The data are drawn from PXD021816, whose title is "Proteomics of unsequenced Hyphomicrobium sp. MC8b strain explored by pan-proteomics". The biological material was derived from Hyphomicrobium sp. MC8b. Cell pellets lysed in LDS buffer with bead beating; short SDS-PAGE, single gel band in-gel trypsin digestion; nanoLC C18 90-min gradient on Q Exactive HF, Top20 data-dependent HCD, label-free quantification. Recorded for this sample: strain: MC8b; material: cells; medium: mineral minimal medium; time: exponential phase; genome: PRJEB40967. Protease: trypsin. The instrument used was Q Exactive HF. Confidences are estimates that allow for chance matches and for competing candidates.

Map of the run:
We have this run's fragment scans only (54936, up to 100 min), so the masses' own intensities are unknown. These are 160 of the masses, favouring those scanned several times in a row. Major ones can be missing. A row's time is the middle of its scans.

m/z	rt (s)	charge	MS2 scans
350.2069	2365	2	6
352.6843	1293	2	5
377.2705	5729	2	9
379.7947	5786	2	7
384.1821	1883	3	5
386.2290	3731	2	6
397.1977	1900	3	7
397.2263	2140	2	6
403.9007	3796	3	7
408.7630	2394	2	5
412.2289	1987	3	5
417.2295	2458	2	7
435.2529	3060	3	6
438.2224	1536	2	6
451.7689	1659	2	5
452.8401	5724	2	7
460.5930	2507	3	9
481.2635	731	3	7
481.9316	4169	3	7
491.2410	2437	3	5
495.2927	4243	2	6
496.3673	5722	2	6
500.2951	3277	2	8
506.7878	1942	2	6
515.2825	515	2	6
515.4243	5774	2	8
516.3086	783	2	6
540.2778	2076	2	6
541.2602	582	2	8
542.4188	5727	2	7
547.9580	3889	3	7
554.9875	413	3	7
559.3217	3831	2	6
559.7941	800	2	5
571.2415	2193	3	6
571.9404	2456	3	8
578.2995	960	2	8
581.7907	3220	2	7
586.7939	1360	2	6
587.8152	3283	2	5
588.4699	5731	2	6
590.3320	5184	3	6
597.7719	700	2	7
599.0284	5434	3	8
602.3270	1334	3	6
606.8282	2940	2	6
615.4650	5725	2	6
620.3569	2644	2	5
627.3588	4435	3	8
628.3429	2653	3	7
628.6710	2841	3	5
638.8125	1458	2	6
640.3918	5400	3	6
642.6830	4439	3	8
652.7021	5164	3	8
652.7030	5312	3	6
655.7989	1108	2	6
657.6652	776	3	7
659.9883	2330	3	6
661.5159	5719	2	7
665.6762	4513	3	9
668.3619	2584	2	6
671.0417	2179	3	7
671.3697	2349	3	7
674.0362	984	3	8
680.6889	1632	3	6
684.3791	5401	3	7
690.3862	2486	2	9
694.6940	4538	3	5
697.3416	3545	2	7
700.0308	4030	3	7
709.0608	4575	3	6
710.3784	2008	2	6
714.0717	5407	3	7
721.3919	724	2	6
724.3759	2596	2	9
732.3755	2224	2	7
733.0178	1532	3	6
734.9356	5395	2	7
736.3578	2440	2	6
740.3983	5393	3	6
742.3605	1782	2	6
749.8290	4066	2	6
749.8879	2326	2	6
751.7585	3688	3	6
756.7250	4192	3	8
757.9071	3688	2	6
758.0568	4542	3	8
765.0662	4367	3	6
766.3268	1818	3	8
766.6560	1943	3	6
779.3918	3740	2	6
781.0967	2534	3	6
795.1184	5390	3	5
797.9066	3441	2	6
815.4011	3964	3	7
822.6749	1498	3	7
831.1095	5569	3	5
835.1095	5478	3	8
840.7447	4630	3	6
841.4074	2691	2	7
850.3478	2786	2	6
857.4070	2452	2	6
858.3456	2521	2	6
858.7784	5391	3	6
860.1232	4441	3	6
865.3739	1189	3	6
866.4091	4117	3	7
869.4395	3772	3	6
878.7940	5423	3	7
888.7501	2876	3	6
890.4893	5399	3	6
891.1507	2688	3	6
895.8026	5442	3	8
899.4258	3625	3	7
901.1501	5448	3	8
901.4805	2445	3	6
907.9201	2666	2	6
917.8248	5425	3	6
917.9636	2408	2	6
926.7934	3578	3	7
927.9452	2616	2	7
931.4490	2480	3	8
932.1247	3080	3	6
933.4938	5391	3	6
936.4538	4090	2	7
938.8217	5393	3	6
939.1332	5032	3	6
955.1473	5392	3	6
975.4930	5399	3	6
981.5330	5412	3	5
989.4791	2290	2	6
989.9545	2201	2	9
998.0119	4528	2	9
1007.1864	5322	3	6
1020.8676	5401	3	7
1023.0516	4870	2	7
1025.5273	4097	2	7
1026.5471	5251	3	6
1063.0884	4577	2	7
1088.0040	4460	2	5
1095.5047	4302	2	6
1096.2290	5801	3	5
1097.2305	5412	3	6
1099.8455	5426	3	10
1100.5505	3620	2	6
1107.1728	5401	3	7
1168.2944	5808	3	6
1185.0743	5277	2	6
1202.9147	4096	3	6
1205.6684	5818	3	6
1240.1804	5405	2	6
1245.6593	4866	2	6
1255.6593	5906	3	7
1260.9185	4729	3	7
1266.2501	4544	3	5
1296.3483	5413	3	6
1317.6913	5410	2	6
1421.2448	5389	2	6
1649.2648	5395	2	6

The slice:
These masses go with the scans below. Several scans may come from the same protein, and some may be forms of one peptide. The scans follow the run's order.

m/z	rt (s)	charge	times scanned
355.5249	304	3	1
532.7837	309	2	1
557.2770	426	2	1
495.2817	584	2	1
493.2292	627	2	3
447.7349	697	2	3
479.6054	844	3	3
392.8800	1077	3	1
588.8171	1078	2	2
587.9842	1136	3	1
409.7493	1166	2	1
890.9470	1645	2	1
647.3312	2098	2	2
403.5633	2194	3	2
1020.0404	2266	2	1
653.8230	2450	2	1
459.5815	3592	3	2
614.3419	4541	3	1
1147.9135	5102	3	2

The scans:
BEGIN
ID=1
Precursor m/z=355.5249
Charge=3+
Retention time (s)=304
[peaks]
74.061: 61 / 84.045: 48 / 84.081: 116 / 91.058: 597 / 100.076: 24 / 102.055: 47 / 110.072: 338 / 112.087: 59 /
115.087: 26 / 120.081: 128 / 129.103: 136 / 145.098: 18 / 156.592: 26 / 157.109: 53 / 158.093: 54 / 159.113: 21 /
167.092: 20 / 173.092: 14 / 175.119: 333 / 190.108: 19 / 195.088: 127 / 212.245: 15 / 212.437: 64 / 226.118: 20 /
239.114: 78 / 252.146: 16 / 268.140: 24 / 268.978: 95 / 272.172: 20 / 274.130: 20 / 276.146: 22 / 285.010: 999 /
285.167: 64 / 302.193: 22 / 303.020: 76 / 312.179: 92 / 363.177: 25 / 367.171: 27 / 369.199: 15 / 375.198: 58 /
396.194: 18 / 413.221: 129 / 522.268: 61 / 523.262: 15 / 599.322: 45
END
Peptide call: ATHGVSVTHR 0.99
Protein: Large ribosomal subunit protein uL3 (rplC, A0A1I7NCT9, Hyphomicrobium facile)
Peak assignments:
74.06  Imm-T
110.07  Imm-H
112.09  Imm-R-NH3
145.10  a2+
156.59  y2++
157.11  y1-H2O+
158.09  y1-NH3+
173.09  b2+
175.12  y1+
268.14  b6-H2O++
312.18  y2+
367.17  b4+
369.20  y7-H2O++
396.19  y3-NH3+
413.22  y3+
599.32  y5+

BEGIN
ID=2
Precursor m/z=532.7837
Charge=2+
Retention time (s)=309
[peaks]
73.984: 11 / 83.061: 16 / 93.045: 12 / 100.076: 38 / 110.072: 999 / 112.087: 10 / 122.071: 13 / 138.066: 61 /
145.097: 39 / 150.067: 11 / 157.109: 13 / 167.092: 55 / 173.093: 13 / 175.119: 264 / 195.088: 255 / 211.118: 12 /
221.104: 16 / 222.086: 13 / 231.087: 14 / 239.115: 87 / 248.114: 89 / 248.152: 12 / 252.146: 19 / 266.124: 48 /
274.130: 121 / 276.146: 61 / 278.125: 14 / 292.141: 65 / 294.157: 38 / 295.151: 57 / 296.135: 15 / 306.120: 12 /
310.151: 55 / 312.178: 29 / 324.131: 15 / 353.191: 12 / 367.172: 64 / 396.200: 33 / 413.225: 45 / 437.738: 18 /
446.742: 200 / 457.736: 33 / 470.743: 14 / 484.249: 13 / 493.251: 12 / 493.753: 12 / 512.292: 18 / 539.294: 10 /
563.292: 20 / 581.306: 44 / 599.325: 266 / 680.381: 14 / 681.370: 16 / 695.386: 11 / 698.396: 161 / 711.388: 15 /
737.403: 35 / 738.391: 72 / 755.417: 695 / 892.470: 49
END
The same neutral mass as scan 1, in a different charge state and at about the same time. The peaks in common include scan 1's b2+, b4+, y1+, y2+, y3+ and y5+.
Peptide call: ATHGVSVTHR 0.99
Protein: Large ribosomal subunit protein uL3 (rplC, A0A1I7NCT9, Hyphomicrobium facile)
Peak assignments:
110.07  Imm-H
112.09  Imm-R-NH3
145.10  a2+
157.11  y1-H2O+
167.09  internal HG-CO
173.09  b2+
175.12  y1+
195.09  internal HG
211.12  internal TH-CO
221.10  internal TH-H2O
239.12  internal TH
278.13  internal THG-H2O
292.14  b3-H2O+
294.16  internal HGV
295.15  y2-NH3+
296.14  internal THG
310.15  b3+
312.18  y2+
367.17  b4+
396.20  y3-NH3+
413.23  y3+
437.74  y8-H2O++
446.74  y8++
512.29  y4+
599.33  y5+
680.38  y6-H2O+
681.37  y6-NH3+
698.40  y6+
737.40  y7-H2O+
738.39  y7-NH3+
755.42  y7+
892.47  y8+

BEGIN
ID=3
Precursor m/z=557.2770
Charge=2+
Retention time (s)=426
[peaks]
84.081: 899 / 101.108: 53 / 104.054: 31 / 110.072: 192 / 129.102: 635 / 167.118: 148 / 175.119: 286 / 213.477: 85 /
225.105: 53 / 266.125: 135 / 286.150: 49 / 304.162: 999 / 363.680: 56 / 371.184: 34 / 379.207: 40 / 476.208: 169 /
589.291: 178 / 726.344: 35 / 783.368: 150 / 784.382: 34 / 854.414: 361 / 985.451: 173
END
Peptide call: KMAGHLGDER 0.99
Protein: a variant or close relative of Large ribosomal subunit protein uL3 (rplC, A0A1I7NCT9, Hyphomicrobium facile)
Peak assignments:
84.08  Imm-K-NH3
101.11  a1+
104.05  Imm-M
110.07  Imm-H
175.12  y1+
266.13  internal AGH
286.15  y2-H2O+
304.16  y2+
363.68  y6++
379.21  internal AGHL
476.21  y4+
589.29  y5+
726.34  y6+
783.37  y7+
854.41  y8+
985.45  y9+

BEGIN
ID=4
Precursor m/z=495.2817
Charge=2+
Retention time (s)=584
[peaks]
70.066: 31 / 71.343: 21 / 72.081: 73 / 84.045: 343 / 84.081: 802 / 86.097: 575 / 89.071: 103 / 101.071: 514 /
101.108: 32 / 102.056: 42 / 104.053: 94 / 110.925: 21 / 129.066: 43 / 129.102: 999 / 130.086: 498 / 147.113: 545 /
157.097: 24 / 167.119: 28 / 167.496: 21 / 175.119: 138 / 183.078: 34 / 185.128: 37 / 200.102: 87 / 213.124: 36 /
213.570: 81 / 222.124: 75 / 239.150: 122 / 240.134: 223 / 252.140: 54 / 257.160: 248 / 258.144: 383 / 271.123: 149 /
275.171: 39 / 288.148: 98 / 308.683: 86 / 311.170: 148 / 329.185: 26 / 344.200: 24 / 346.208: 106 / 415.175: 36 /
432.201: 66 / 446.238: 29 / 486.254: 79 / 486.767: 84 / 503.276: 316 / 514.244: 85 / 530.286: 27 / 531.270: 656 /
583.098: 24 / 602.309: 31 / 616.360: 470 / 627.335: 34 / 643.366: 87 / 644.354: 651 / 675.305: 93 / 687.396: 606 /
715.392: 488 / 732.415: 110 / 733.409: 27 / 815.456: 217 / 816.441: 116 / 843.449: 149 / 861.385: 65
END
Peptide call: MRSGVIAQK 0.99
Protein: Large ribosomal subunit protein uL3 (rplC, A0A1I7NCT9, Hyphomicrobium facile)
Peak assignments:
72.08  Imm-V
84.05  Imm-Q-NH3
84.08  Imm-K-NH3
86.10  Imm-L/I
101.07  Imm-Q
101.11  Imm-K
104.05  Imm-M
129.10  y1-H2O+
130.09  y1-NH3+
147.11  y1+
157.10  internal GV
185.13  internal IA
200.10  internal AQ
257.16  y2-H2O+
258.14  y2-NH3+
271.12  b2-NH3+
275.17  y2+
288.15  b2+
329.19  y3-NH3+
346.21  y3+
415.18  b4-NH3+
432.20  b4+
486.77  parent-NH3++
503.28  a5+
514.24  b5-NH3+
531.27  b5+
616.36  a6+
644.35  b6+
687.40  a7+
715.39  b7+
815.46  a8+
843.45  b8+

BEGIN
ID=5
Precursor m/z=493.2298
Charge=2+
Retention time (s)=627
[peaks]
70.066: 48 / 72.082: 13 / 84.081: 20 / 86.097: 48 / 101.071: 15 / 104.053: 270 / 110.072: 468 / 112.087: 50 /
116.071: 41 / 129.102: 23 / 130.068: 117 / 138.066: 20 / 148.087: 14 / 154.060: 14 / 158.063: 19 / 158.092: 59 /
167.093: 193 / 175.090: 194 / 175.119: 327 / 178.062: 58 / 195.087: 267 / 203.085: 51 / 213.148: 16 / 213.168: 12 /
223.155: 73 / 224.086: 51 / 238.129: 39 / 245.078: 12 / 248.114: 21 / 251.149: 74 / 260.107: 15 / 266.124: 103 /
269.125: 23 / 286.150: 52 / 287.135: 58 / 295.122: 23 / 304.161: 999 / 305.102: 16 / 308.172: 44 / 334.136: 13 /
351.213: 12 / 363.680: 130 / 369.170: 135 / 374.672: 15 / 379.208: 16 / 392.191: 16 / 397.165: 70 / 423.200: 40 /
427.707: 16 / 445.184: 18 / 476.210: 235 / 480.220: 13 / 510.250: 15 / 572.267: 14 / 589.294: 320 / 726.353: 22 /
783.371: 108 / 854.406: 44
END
Against scan 3, the neutral mass is about 128.09 Da lighter. Recurring here: scan 3's y1+, y2+, y4+, y5+, y6+, y6++, y7+ and y8+.
Peptide call: MAGHLGDER 0.99
Protein: a variant or close relative of Large ribosomal subunit protein uL3 (rplC, A0A1I7NCT9, Hyphomicrobium facile)
Peak assignments:
86.10  Imm-L/I
104.05  Imm-M
110.07  Imm-H
112.09  Imm-R-NH3
158.09  y1-NH3+
167.09  internal GH-CO
175.09  a2+
175.12  y1+
195.09  internal GH
203.09  b2+
223.16  internal HL-CO
245.08  internal DE
251.15  internal HL
260.11  b3+
266.12  internal AGH
286.15  y2-H2O+
287.14  y2-NH3+
304.16  y2+
308.17  internal GHL
363.68  y6++
369.17  a4+
379.21  internal AGHL
392.19  y7++
397.17  b4+
423.20  internal HLGD
427.71  y8++
476.21  y4+
510.25  b5+
572.27  y5-NH3+
589.29  y5+
726.35  y6+
783.37  y7+
854.41  y8+

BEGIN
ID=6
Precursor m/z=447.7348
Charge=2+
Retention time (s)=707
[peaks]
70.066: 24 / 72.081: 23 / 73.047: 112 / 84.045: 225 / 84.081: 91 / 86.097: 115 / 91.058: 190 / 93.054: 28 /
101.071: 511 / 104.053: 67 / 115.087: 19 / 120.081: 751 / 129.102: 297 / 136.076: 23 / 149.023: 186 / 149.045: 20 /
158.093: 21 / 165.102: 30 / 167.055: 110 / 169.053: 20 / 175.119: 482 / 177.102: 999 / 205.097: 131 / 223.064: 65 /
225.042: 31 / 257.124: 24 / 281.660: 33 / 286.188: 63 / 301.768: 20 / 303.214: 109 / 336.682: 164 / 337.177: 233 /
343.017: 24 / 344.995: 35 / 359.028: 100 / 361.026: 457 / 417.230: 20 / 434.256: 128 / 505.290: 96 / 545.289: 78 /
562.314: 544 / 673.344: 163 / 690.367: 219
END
Peptide call: GFQGAMKR 0.99
Protein: Large ribosomal subunit protein uL3 (rplC, A0A1I7NCT9, Hyphomicrobium facile)
Peak assignments:
84.05  Imm-Q-NH3
84.08  Imm-K-NH3
101.07  Imm-Q
104.05  Imm-M
120.08  Imm-F
158.09  y1-NH3+
175.12  y1+
177.10  a2+
205.10  b2+
257.12  internal QGA
281.66  y5++
286.19  y2-NH3+
303.21  y2+
337.18  y6-NH3++
417.23  y3-NH3+
434.26  y3+
505.29  y4+
545.29  y5-NH3+
562.31  y5+
673.34  y6-NH3+
690.37  y6+

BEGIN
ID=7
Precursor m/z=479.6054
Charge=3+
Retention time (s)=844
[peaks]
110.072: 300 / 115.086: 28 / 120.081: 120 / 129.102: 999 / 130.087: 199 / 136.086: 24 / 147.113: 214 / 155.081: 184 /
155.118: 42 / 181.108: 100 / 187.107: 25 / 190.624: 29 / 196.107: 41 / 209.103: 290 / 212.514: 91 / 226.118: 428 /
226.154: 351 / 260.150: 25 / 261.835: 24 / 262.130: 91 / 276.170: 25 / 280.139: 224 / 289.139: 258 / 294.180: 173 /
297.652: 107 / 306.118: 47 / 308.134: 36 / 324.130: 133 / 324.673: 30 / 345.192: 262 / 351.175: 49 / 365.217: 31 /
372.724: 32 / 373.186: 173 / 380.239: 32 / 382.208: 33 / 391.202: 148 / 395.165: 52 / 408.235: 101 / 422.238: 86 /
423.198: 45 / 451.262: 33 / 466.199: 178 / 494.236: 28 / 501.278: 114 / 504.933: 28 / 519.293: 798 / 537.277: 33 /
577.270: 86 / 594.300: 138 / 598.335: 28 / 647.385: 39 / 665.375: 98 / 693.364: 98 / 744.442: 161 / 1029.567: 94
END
Peptide call: no reliable match

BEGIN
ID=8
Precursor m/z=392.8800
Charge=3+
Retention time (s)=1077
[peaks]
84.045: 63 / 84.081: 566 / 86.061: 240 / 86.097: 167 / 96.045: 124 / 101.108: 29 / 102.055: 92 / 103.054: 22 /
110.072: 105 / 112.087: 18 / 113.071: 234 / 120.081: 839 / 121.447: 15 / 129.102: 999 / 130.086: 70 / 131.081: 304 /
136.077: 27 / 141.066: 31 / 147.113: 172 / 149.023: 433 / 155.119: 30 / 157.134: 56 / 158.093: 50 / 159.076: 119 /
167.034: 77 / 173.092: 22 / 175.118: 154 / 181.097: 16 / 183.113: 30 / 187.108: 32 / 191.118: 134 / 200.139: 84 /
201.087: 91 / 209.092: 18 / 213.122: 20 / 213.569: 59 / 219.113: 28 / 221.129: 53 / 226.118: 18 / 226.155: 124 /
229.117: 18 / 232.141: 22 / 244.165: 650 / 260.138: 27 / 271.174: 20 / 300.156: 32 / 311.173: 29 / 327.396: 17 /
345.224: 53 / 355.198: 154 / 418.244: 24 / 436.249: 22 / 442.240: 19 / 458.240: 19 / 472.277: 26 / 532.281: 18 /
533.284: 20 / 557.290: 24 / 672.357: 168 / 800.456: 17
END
Peptide call: GTFAKAEVEPK 0.99
Protein: Large ribosomal subunit protein uL3 (rplC, A0A1I7NCT9, Hyphomicrobium facile)
Peak assignments:
84.05  Imm-E-H2O
84.08  Imm-K-NH3
101.11  Imm-K
102.06  Imm-E
120.08  Imm-F
129.10  y1-H2O+
130.09  y1-NH3+
131.08  a2+
141.07  b2-H2O+
147.11  y1+
159.08  b2+
187.11  y3++
226.16  y2-H2O+
244.17  y2+
300.16  internal AEV
355.20  y3-H2O+
418.24  internal FAKA
436.25  y8++
472.28  y4+
672.36  y6+
800.46  y7+

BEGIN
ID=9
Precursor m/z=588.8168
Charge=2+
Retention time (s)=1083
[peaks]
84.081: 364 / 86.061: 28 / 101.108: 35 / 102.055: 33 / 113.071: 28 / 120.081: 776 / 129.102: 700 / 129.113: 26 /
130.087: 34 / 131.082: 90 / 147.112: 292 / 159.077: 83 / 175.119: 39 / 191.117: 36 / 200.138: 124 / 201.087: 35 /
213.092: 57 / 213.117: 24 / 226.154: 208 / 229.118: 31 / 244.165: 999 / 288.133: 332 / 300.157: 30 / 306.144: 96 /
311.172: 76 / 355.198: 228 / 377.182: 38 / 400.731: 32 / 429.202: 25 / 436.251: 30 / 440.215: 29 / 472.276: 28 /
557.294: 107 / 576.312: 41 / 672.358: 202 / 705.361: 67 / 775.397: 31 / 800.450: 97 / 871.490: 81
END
The same neutral mass as scan 8, at another charge and at about the same time. The peaks in common include scan 8's b2+, y1+, y2+, y4+, y6+, y7+ and y8++.
Peptide call: GTFAKAEVEPK 0.99
Protein: Large ribosomal subunit protein uL3 (rplC, A0A1I7NCT9, Hyphomicrobium facile)
Peak assignments:
84.08  Imm-K-NH3
101.11  Imm-K
102.06  Imm-E
120.08  Imm-F
129.10  y1-H2O+
130.09  y1-NH3+
131.08  a2+
147.11  y1+
159.08  b2+
200.14  internal AK
201.09  internal AE
226.15  y2-H2O+
229.12  internal EV
244.17  y2+
288.13  b3-H2O+
300.16  internal AEV
306.14  b3+
355.20  y3-H2O+
377.18  b4+
400.73  y7++
436.25  y8++
472.28  y4+
576.31  b6+
672.36  y6+
705.36  b7+
800.45  y7+
871.49  y8+

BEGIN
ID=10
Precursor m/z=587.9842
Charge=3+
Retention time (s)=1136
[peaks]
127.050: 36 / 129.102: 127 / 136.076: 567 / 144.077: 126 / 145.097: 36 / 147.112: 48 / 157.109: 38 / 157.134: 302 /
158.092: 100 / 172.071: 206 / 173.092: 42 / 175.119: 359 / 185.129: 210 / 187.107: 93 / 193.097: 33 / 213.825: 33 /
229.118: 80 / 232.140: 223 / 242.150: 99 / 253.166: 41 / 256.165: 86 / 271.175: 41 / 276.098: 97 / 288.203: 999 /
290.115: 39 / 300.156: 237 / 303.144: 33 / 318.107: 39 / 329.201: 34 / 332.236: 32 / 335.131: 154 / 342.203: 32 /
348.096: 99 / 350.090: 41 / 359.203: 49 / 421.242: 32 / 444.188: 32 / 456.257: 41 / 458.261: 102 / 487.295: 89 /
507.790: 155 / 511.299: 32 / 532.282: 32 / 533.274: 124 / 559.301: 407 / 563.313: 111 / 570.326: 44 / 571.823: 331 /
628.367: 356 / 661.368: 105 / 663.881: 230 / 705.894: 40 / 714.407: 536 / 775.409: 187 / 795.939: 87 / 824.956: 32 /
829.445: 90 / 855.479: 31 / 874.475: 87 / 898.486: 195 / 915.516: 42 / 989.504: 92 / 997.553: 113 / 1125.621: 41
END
Peptide call: NGYTAIQVGGGTRKPSR 0.99
Protein: Large ribosomal subunit protein uL3 (rplC, A0A1I7NCT9, Hyphomicrobium facile)
Peak assignments:
136.08  Imm-Y
144.08  a2+
145.10  internal TA-CO
157.11  y1-H2O+
157.13  internal AI-CO
158.09  y1-NH3+
172.07  b2+
173.09  internal TA
175.12  y1+
185.13  internal AI
242.15  internal IQ
318.11  b3-NH3+
335.13  b3+
359.20  y3+
421.24  y8-NH3++
458.26  y9++
487.30  y4+
507.79  y10++
563.31  y11-NH3++
571.82  y11++
628.37  y12++
663.88  y13++
705.89  y14-NH3++
714.41  y14++
795.94  y15++
898.49  y9-NH3+
915.52  y9+
997.55  y10-NH3+
1125.62  y11-NH3+

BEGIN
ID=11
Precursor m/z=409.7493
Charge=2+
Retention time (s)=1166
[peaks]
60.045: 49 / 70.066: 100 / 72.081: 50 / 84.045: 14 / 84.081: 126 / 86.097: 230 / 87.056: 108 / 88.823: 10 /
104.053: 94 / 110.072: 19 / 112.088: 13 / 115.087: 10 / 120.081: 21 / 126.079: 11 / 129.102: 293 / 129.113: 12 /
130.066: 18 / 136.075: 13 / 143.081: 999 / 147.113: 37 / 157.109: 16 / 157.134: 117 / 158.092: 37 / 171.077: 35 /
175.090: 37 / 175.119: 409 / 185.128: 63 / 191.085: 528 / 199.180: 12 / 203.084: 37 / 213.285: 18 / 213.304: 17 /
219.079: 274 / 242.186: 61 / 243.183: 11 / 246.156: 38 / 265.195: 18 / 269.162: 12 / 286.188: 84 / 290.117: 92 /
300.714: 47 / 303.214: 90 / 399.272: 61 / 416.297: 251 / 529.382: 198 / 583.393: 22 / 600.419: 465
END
Peptide call: MASLLKR 0.80
Peak assignments:
60.05  Imm-S
84.08  Imm-K-NH3
86.10  Imm-L/I
104.05  Imm-M
112.09  Imm-R-NH3
129.11  Imm-R
157.11  y1-H2O+
158.09  y1-NH3+
175.09  a2+
175.12  y1+
203.08  b2+
265.20  y4++
286.19  y2-NH3+
290.12  b3+
303.21  y2+
399.27  y3-NH3+
416.30  y3+
529.38  y4+

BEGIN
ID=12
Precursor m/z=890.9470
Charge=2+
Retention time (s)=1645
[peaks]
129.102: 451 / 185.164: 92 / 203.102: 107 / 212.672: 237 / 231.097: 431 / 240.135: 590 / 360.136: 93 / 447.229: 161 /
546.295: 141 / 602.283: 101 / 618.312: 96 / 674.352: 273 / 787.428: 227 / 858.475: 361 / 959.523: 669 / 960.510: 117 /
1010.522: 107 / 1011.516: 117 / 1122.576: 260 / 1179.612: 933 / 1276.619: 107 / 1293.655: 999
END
Peptide call: TEEKNGYTAIQVGGGTR 0.99
Protein: Large ribosomal subunit protein uL3 (rplC, A0A1I7NCT9, Hyphomicrobium facile)
Peak assignments:
203.10  a2+
231.10  b2+
360.14  b3+
447.23  y5+
546.30  y6+
602.28  b5+
674.35  y7+
787.43  y8+
858.48  y9+
959.52  y10+
1122.58  y11+
1179.61  y12+
1276.62  y13-NH3+
1293.66  y13+

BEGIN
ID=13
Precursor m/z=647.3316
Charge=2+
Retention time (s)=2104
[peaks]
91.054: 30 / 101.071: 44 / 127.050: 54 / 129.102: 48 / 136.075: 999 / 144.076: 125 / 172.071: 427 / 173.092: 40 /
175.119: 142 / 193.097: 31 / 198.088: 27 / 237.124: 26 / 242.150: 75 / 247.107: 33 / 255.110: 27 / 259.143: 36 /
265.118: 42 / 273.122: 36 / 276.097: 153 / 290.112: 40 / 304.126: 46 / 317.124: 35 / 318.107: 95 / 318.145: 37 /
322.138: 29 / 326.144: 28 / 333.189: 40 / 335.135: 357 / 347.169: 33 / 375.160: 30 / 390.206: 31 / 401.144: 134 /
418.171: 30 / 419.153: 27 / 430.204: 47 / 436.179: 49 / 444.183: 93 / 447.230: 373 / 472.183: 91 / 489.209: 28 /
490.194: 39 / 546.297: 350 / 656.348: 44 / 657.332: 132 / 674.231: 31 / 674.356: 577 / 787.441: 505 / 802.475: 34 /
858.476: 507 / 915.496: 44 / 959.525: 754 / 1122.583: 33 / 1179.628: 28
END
Relative to scan 10, the neutral mass is about 468.28 Da lighter. Recurring here: scan 10's b2+, b3+ and y1+. Moved by the same mass: that scan's y9+ to 447.23 (y5+ here).
Peptide call: NGYTAIQVGGGTR 0.99
Protein: Large ribosomal subunit protein uL3 (rplC, A0A1I7NCT9, Hyphomicrobium facile)
Peak assignments:
101.07  Imm-Q
136.08  Imm-Y
144.08  a2+
172.07  b2+
173.09  internal TA
175.12  y1+
237.12  internal YT-CO
242.15  internal IQ
247.11  internal YT-H2O
259.14  y2-NH3+
265.12  internal YT
304.13  internal GYT-H2O
317.12  b3-H2O+
318.11  b3-NH3+
322.14  internal GYT
333.19  y3+
335.14  b3+
390.21  y4+
418.17  b4-H2O+
419.15  b4-NH3+
430.20  y5-NH3+
436.18  b4+
447.23  y5+
489.21  b5-H2O+
490.19  b5-NH3+
546.30  y6+
656.35  y7-H2O+
657.33  y7-NH3+
674.36  y7+
787.44  y8+
858.48  y9+
959.53  y10+
1122.58  y11+

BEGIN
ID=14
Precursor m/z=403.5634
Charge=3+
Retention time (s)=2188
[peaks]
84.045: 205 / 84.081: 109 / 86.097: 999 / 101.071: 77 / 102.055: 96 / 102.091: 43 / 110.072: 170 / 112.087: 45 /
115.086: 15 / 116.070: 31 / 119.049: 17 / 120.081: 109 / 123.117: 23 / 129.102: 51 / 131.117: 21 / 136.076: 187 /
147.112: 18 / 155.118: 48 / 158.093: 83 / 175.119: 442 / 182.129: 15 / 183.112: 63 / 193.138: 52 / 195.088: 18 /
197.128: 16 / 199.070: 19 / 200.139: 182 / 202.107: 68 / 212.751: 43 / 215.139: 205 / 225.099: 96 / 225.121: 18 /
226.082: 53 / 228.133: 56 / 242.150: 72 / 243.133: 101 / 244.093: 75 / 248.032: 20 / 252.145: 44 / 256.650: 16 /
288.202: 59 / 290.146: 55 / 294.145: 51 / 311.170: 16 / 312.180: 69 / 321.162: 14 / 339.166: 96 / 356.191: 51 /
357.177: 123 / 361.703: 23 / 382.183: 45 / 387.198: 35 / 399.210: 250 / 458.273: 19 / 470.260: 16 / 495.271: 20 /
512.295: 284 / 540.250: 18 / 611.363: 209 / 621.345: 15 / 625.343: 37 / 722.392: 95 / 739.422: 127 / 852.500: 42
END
Peptide call: LENLQVLSHR 0.99
Protein: a variant or close relative of Large ribosomal subunit protein uL3 (rplC, A0A1I7NCT9, Hyphomicrobium facile)
Peak assignments:
84.05  Imm-E-H2O
86.10  Imm-L/I
101.07  Imm-Q
102.06  Imm-E
110.07  Imm-H
112.09  Imm-R-NH3
158.09  y1-NH3+
175.12  y1+
200.14  internal NL-CO
215.14  a2+
225.10  internal SH
225.12  b2-H2O+
226.08  internal EN-H2O
228.13  internal NL
242.15  internal LQ
243.13  b2+
244.09  internal EN
256.65  y4++
312.18  y2+
339.17  b3-H2O+
356.19  internal NLQ
357.18  b3+
361.70  y6-NH3++
382.18  y3-NH3+
399.21  y3+
470.26  b4+
495.27  y4-NH3+
512.30  y4+
611.36  y5+
722.39  y6-NH3+
739.42  y6+
852.50  y7+

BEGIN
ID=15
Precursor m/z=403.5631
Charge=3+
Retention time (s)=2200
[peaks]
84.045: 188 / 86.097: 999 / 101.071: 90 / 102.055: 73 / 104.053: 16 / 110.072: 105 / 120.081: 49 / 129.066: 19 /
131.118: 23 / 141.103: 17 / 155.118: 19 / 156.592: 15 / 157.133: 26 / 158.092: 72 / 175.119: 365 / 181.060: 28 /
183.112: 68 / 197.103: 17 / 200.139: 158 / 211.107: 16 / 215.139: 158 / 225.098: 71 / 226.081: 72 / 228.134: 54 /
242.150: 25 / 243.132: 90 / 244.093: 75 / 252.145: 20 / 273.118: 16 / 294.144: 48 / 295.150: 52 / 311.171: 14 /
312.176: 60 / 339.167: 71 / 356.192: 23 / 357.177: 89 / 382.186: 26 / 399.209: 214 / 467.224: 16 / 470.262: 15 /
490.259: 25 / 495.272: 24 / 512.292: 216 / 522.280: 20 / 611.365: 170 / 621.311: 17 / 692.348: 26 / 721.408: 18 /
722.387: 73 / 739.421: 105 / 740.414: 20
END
The same precursor as scan 14 and at about the same time. Shared peaks include scan 14's b3+, b4+, y1+, y2+, y3+, y4+, y5+ and y6+.
Peptide call: LENLQVLSHR 0.99
Protein: a variant or close relative of Large ribosomal subunit protein uL3 (rplC, A0A1I7NCT9, Hyphomicrobium facile)
Peak assignments:
84.05  Imm-E-H2O
86.10  Imm-L/I
101.07  Imm-Q
102.06  Imm-E
110.07  Imm-H
156.59  y2++
158.09  y1-NH3+
175.12  y1+
197.10  internal SH-CO
200.14  internal NL-CO
215.14  a2+
225.10  internal SH
226.08  internal EN-H2O
228.13  internal NL
242.15  internal LQ
243.13  b2+
244.09  internal EN
295.15  y2-NH3+
312.18  y2+
339.17  b3-H2O+
356.19  internal NLQ
357.18  b3+
382.19  y3-NH3+
399.21  y3+
470.26  b4+
495.27  y4-NH3+
512.29  y4+
611.37  y5+
721.41  y6-H2O+
722.39  y6-NH3+
739.42  y6+

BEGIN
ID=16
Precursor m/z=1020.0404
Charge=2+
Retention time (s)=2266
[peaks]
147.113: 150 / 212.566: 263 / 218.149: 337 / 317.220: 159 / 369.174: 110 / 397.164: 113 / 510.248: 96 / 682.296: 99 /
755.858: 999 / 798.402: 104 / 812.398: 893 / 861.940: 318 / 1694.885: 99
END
Peptide call: MAGHLGDERVTTQNLVVAK 0.90
Protein: a variant or close relative of Large ribosomal subunit protein uL3 (rplC, A0A1I7NCT9, Hyphomicrobium facile)
Peak assignments:
147.11  y1+
218.15  y2+
317.22  y3+
397.16  b4+
510.25  b5+
682.30  b7+
755.86  b14++
812.40  b15++
861.94  b16++

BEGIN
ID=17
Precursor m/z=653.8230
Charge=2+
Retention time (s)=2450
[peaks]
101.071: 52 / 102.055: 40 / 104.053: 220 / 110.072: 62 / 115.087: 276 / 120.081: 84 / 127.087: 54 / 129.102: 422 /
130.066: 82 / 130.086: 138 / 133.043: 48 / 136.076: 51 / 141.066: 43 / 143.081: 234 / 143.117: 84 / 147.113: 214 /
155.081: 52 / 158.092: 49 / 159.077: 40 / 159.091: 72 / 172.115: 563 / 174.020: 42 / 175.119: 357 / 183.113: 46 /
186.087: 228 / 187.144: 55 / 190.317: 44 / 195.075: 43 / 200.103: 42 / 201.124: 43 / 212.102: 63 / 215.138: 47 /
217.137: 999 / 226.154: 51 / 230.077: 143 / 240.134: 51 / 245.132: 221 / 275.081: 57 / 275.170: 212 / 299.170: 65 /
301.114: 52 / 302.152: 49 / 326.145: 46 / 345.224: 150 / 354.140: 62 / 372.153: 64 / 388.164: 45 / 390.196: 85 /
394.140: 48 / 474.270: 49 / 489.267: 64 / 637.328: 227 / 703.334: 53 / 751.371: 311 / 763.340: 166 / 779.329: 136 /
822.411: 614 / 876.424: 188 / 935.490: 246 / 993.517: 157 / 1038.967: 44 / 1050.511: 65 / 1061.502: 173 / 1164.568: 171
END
Peptide call: AAGGDLANYEAVR 0.99
Peak assignments:
102.06  Imm-E
115.09  a2+
136.08  Imm-Y
143.08  b2+
158.09  y1-NH3+
175.12  y1+
186.09  internal AGG
200.10  b3+
230.08  internal GGD
299.17  internal LAN
301.11  internal AGGD
345.22  y3+
354.14  b5-H2O+
372.15  b5+
474.27  y4+
637.33  y5+
751.37  y6+
822.41  y7+
935.49  y8+
1050.51  y9+
1164.57  y11+

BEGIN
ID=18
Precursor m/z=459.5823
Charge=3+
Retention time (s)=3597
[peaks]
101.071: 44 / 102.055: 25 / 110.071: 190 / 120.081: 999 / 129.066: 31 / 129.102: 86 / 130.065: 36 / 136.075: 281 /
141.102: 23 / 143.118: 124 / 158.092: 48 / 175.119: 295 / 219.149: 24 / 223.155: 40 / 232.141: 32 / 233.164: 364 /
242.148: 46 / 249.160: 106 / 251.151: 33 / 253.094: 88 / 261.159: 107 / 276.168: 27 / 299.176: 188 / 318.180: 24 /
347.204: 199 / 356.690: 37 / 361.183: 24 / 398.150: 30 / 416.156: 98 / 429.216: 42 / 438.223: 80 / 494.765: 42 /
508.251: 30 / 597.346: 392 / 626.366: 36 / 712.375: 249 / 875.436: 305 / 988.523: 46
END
Peptide call: AGLFLYDHLATR 0.99
Protein: Glycerol-3-phosphate dehydrogenase (HYPDE_41678, N0BAJ4, Hyphomicrobium denitrificans)
Peak assignments:
101.07  a2+
110.07  Imm-H
120.08  Imm-F
129.07  b2+
136.08  Imm-Y
158.09  y1-NH3+
175.12  y1+
223.16  internal HL-CO
233.16  internal LF-CO
242.15  b3+
251.15  internal HL
253.09  internal DH
261.16  internal LF
276.17  y2+
299.18  y5++
318.18  internal GLF
347.20  y3+
356.69  y6++
416.16  internal YDH
429.22  y7-H2O++
438.22  y7++
494.77  y8++
597.35  y5+
712.38  y6+
875.44  y7+
988.52  y8+

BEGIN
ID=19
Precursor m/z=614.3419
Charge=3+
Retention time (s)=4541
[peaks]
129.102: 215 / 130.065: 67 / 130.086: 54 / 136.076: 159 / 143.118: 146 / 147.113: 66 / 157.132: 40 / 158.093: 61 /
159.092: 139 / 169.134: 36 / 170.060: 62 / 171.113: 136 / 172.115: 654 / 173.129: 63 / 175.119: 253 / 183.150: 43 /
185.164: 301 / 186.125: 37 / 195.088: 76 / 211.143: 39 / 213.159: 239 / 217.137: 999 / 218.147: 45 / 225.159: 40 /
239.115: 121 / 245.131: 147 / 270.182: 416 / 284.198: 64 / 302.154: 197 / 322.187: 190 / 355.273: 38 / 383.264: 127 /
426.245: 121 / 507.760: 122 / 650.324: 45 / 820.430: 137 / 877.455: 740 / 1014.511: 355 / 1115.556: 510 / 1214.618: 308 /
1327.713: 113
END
Peptide call: MIGLVIVTHGGLAQEFR 0.99
Protein: PTS system, mannose-specific IIA component (SAMN04488557_0406, A0A1I7MV46, Hyphomicrobium facile)
Peak assignments:
143.12  internal IG-CO
158.09  y1-NH3+
171.11  internal IG
175.12  y1+
185.16  internal LV-CO
195.09  internal HG
213.16  internal LV
217.14  a2+
239.12  internal TH
245.13  b2+
270.18  internal GLV
284.20  internal IGL
302.15  b3+
322.19  y2+
383.26  internal IGLV
507.76  y9++
650.32  y5+
820.43  y7+
877.46  y8+
1014.51  y9+
1115.56  y10+
1214.62  y11+
1327.71  y12+

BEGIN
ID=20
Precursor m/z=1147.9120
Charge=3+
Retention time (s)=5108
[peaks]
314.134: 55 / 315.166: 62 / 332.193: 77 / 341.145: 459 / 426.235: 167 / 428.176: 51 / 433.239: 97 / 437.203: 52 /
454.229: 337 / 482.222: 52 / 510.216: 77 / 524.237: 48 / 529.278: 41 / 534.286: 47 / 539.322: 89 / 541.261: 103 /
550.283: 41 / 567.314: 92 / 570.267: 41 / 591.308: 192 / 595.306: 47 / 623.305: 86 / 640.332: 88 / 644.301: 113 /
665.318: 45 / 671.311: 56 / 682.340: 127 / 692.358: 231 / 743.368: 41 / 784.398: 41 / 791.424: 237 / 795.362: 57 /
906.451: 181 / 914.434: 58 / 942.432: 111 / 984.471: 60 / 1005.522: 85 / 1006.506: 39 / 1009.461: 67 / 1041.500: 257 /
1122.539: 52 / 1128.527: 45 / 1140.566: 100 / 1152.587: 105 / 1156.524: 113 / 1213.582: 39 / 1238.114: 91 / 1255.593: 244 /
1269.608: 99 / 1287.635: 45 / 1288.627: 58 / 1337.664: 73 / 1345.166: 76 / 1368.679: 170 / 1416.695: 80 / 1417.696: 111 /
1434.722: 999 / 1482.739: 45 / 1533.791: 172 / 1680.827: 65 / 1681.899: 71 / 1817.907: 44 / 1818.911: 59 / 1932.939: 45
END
Peptide call: VSPENLIDVGAEITADHFVPGQFVDVTGTTQGK 0.99
Protein: Large ribosomal subunit protein uL3 (rplC, A0A1I7NCT9, Hyphomicrobium facile)
Peak assignments:
314.13  internal SPE
315.17  y3-NH3+
332.19  y3+
341.15  internal PEN
428.18  internal SPEN
433.24  y4+
454.23  internal PENL
510.22  b5-NH3+
529.28  internal PGQFV
534.29  y5+
567.31  internal PENLI
591.31  y6+
623.31  b6-NH3+
640.33  b6+
644.30  internal PGQFVD
682.34  internal PENLID
692.36  y7+
791.42  y8+
906.45  y9+
1005.52  y10+
1006.51  b10-H2O+
1152.59  y11+
1238.11  y24++
1287.64  y25++
1337.66  y13+
1345.17  y26++
1416.70  y14-H2O+
1417.70  y14-NH3+
1434.72  y14+
1533.79  y15+
1817.91  y17+
1818.91  y17+ 13C
1932.94  y18+

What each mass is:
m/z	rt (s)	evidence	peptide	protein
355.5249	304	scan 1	ATHGVSVTHR	rplC
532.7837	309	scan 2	ATHGVSVTHR	rplC
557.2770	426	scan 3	KMAGHLGDER	a variant or close relative of rplC
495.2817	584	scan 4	MRSGVIAQK	rplC
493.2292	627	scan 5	MAGHLGDER	a variant or close relative of rplC
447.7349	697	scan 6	GFQGAMKR	rplC
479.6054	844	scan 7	unknown	-
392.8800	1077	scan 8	GTFAKAEVEPK	rplC
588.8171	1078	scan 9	GTFAKAEVEPK	rplC
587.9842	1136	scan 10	NGYTAIQVGGGTRKPSR	rplC
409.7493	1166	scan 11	MASLLKR (uncertain)	-
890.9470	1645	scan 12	TEEKNGYTAIQVGGGTR	rplC
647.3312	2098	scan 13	NGYTAIQVGGGTR	rplC
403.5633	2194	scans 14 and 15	LENLQVLSHR	a variant or close relative of rplC
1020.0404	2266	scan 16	MAGHLGDERVTTQNLVVAK	a variant or close relative of rplC
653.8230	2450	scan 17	AAGGDLANYEAVR	-
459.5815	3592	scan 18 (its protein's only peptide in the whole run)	AGLFLYDHLATR	Glycerol-3-phosphate dehydrogenase (N0BAJ4) (rests on one peptide)
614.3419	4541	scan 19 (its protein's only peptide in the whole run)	MIGLVIVTHGGLAQEFR	PTS system, mannose-specific IIA component (A0A1I7MV46) (rests on one peptide)
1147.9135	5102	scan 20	VSPENLIDVGAEITADHFVPGQFVDVTGTTQGK	rplC

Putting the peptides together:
- Scans 1, 2, 3, 4, 5, 6, 8, 9, 10, 12, 13, 14, 15, 16 and 20: 12 peptides of Large ribosomal subunit protein uL3 (rplC, A0A1I7NCT9, Hyphomicrobium facile) or of its close relatives.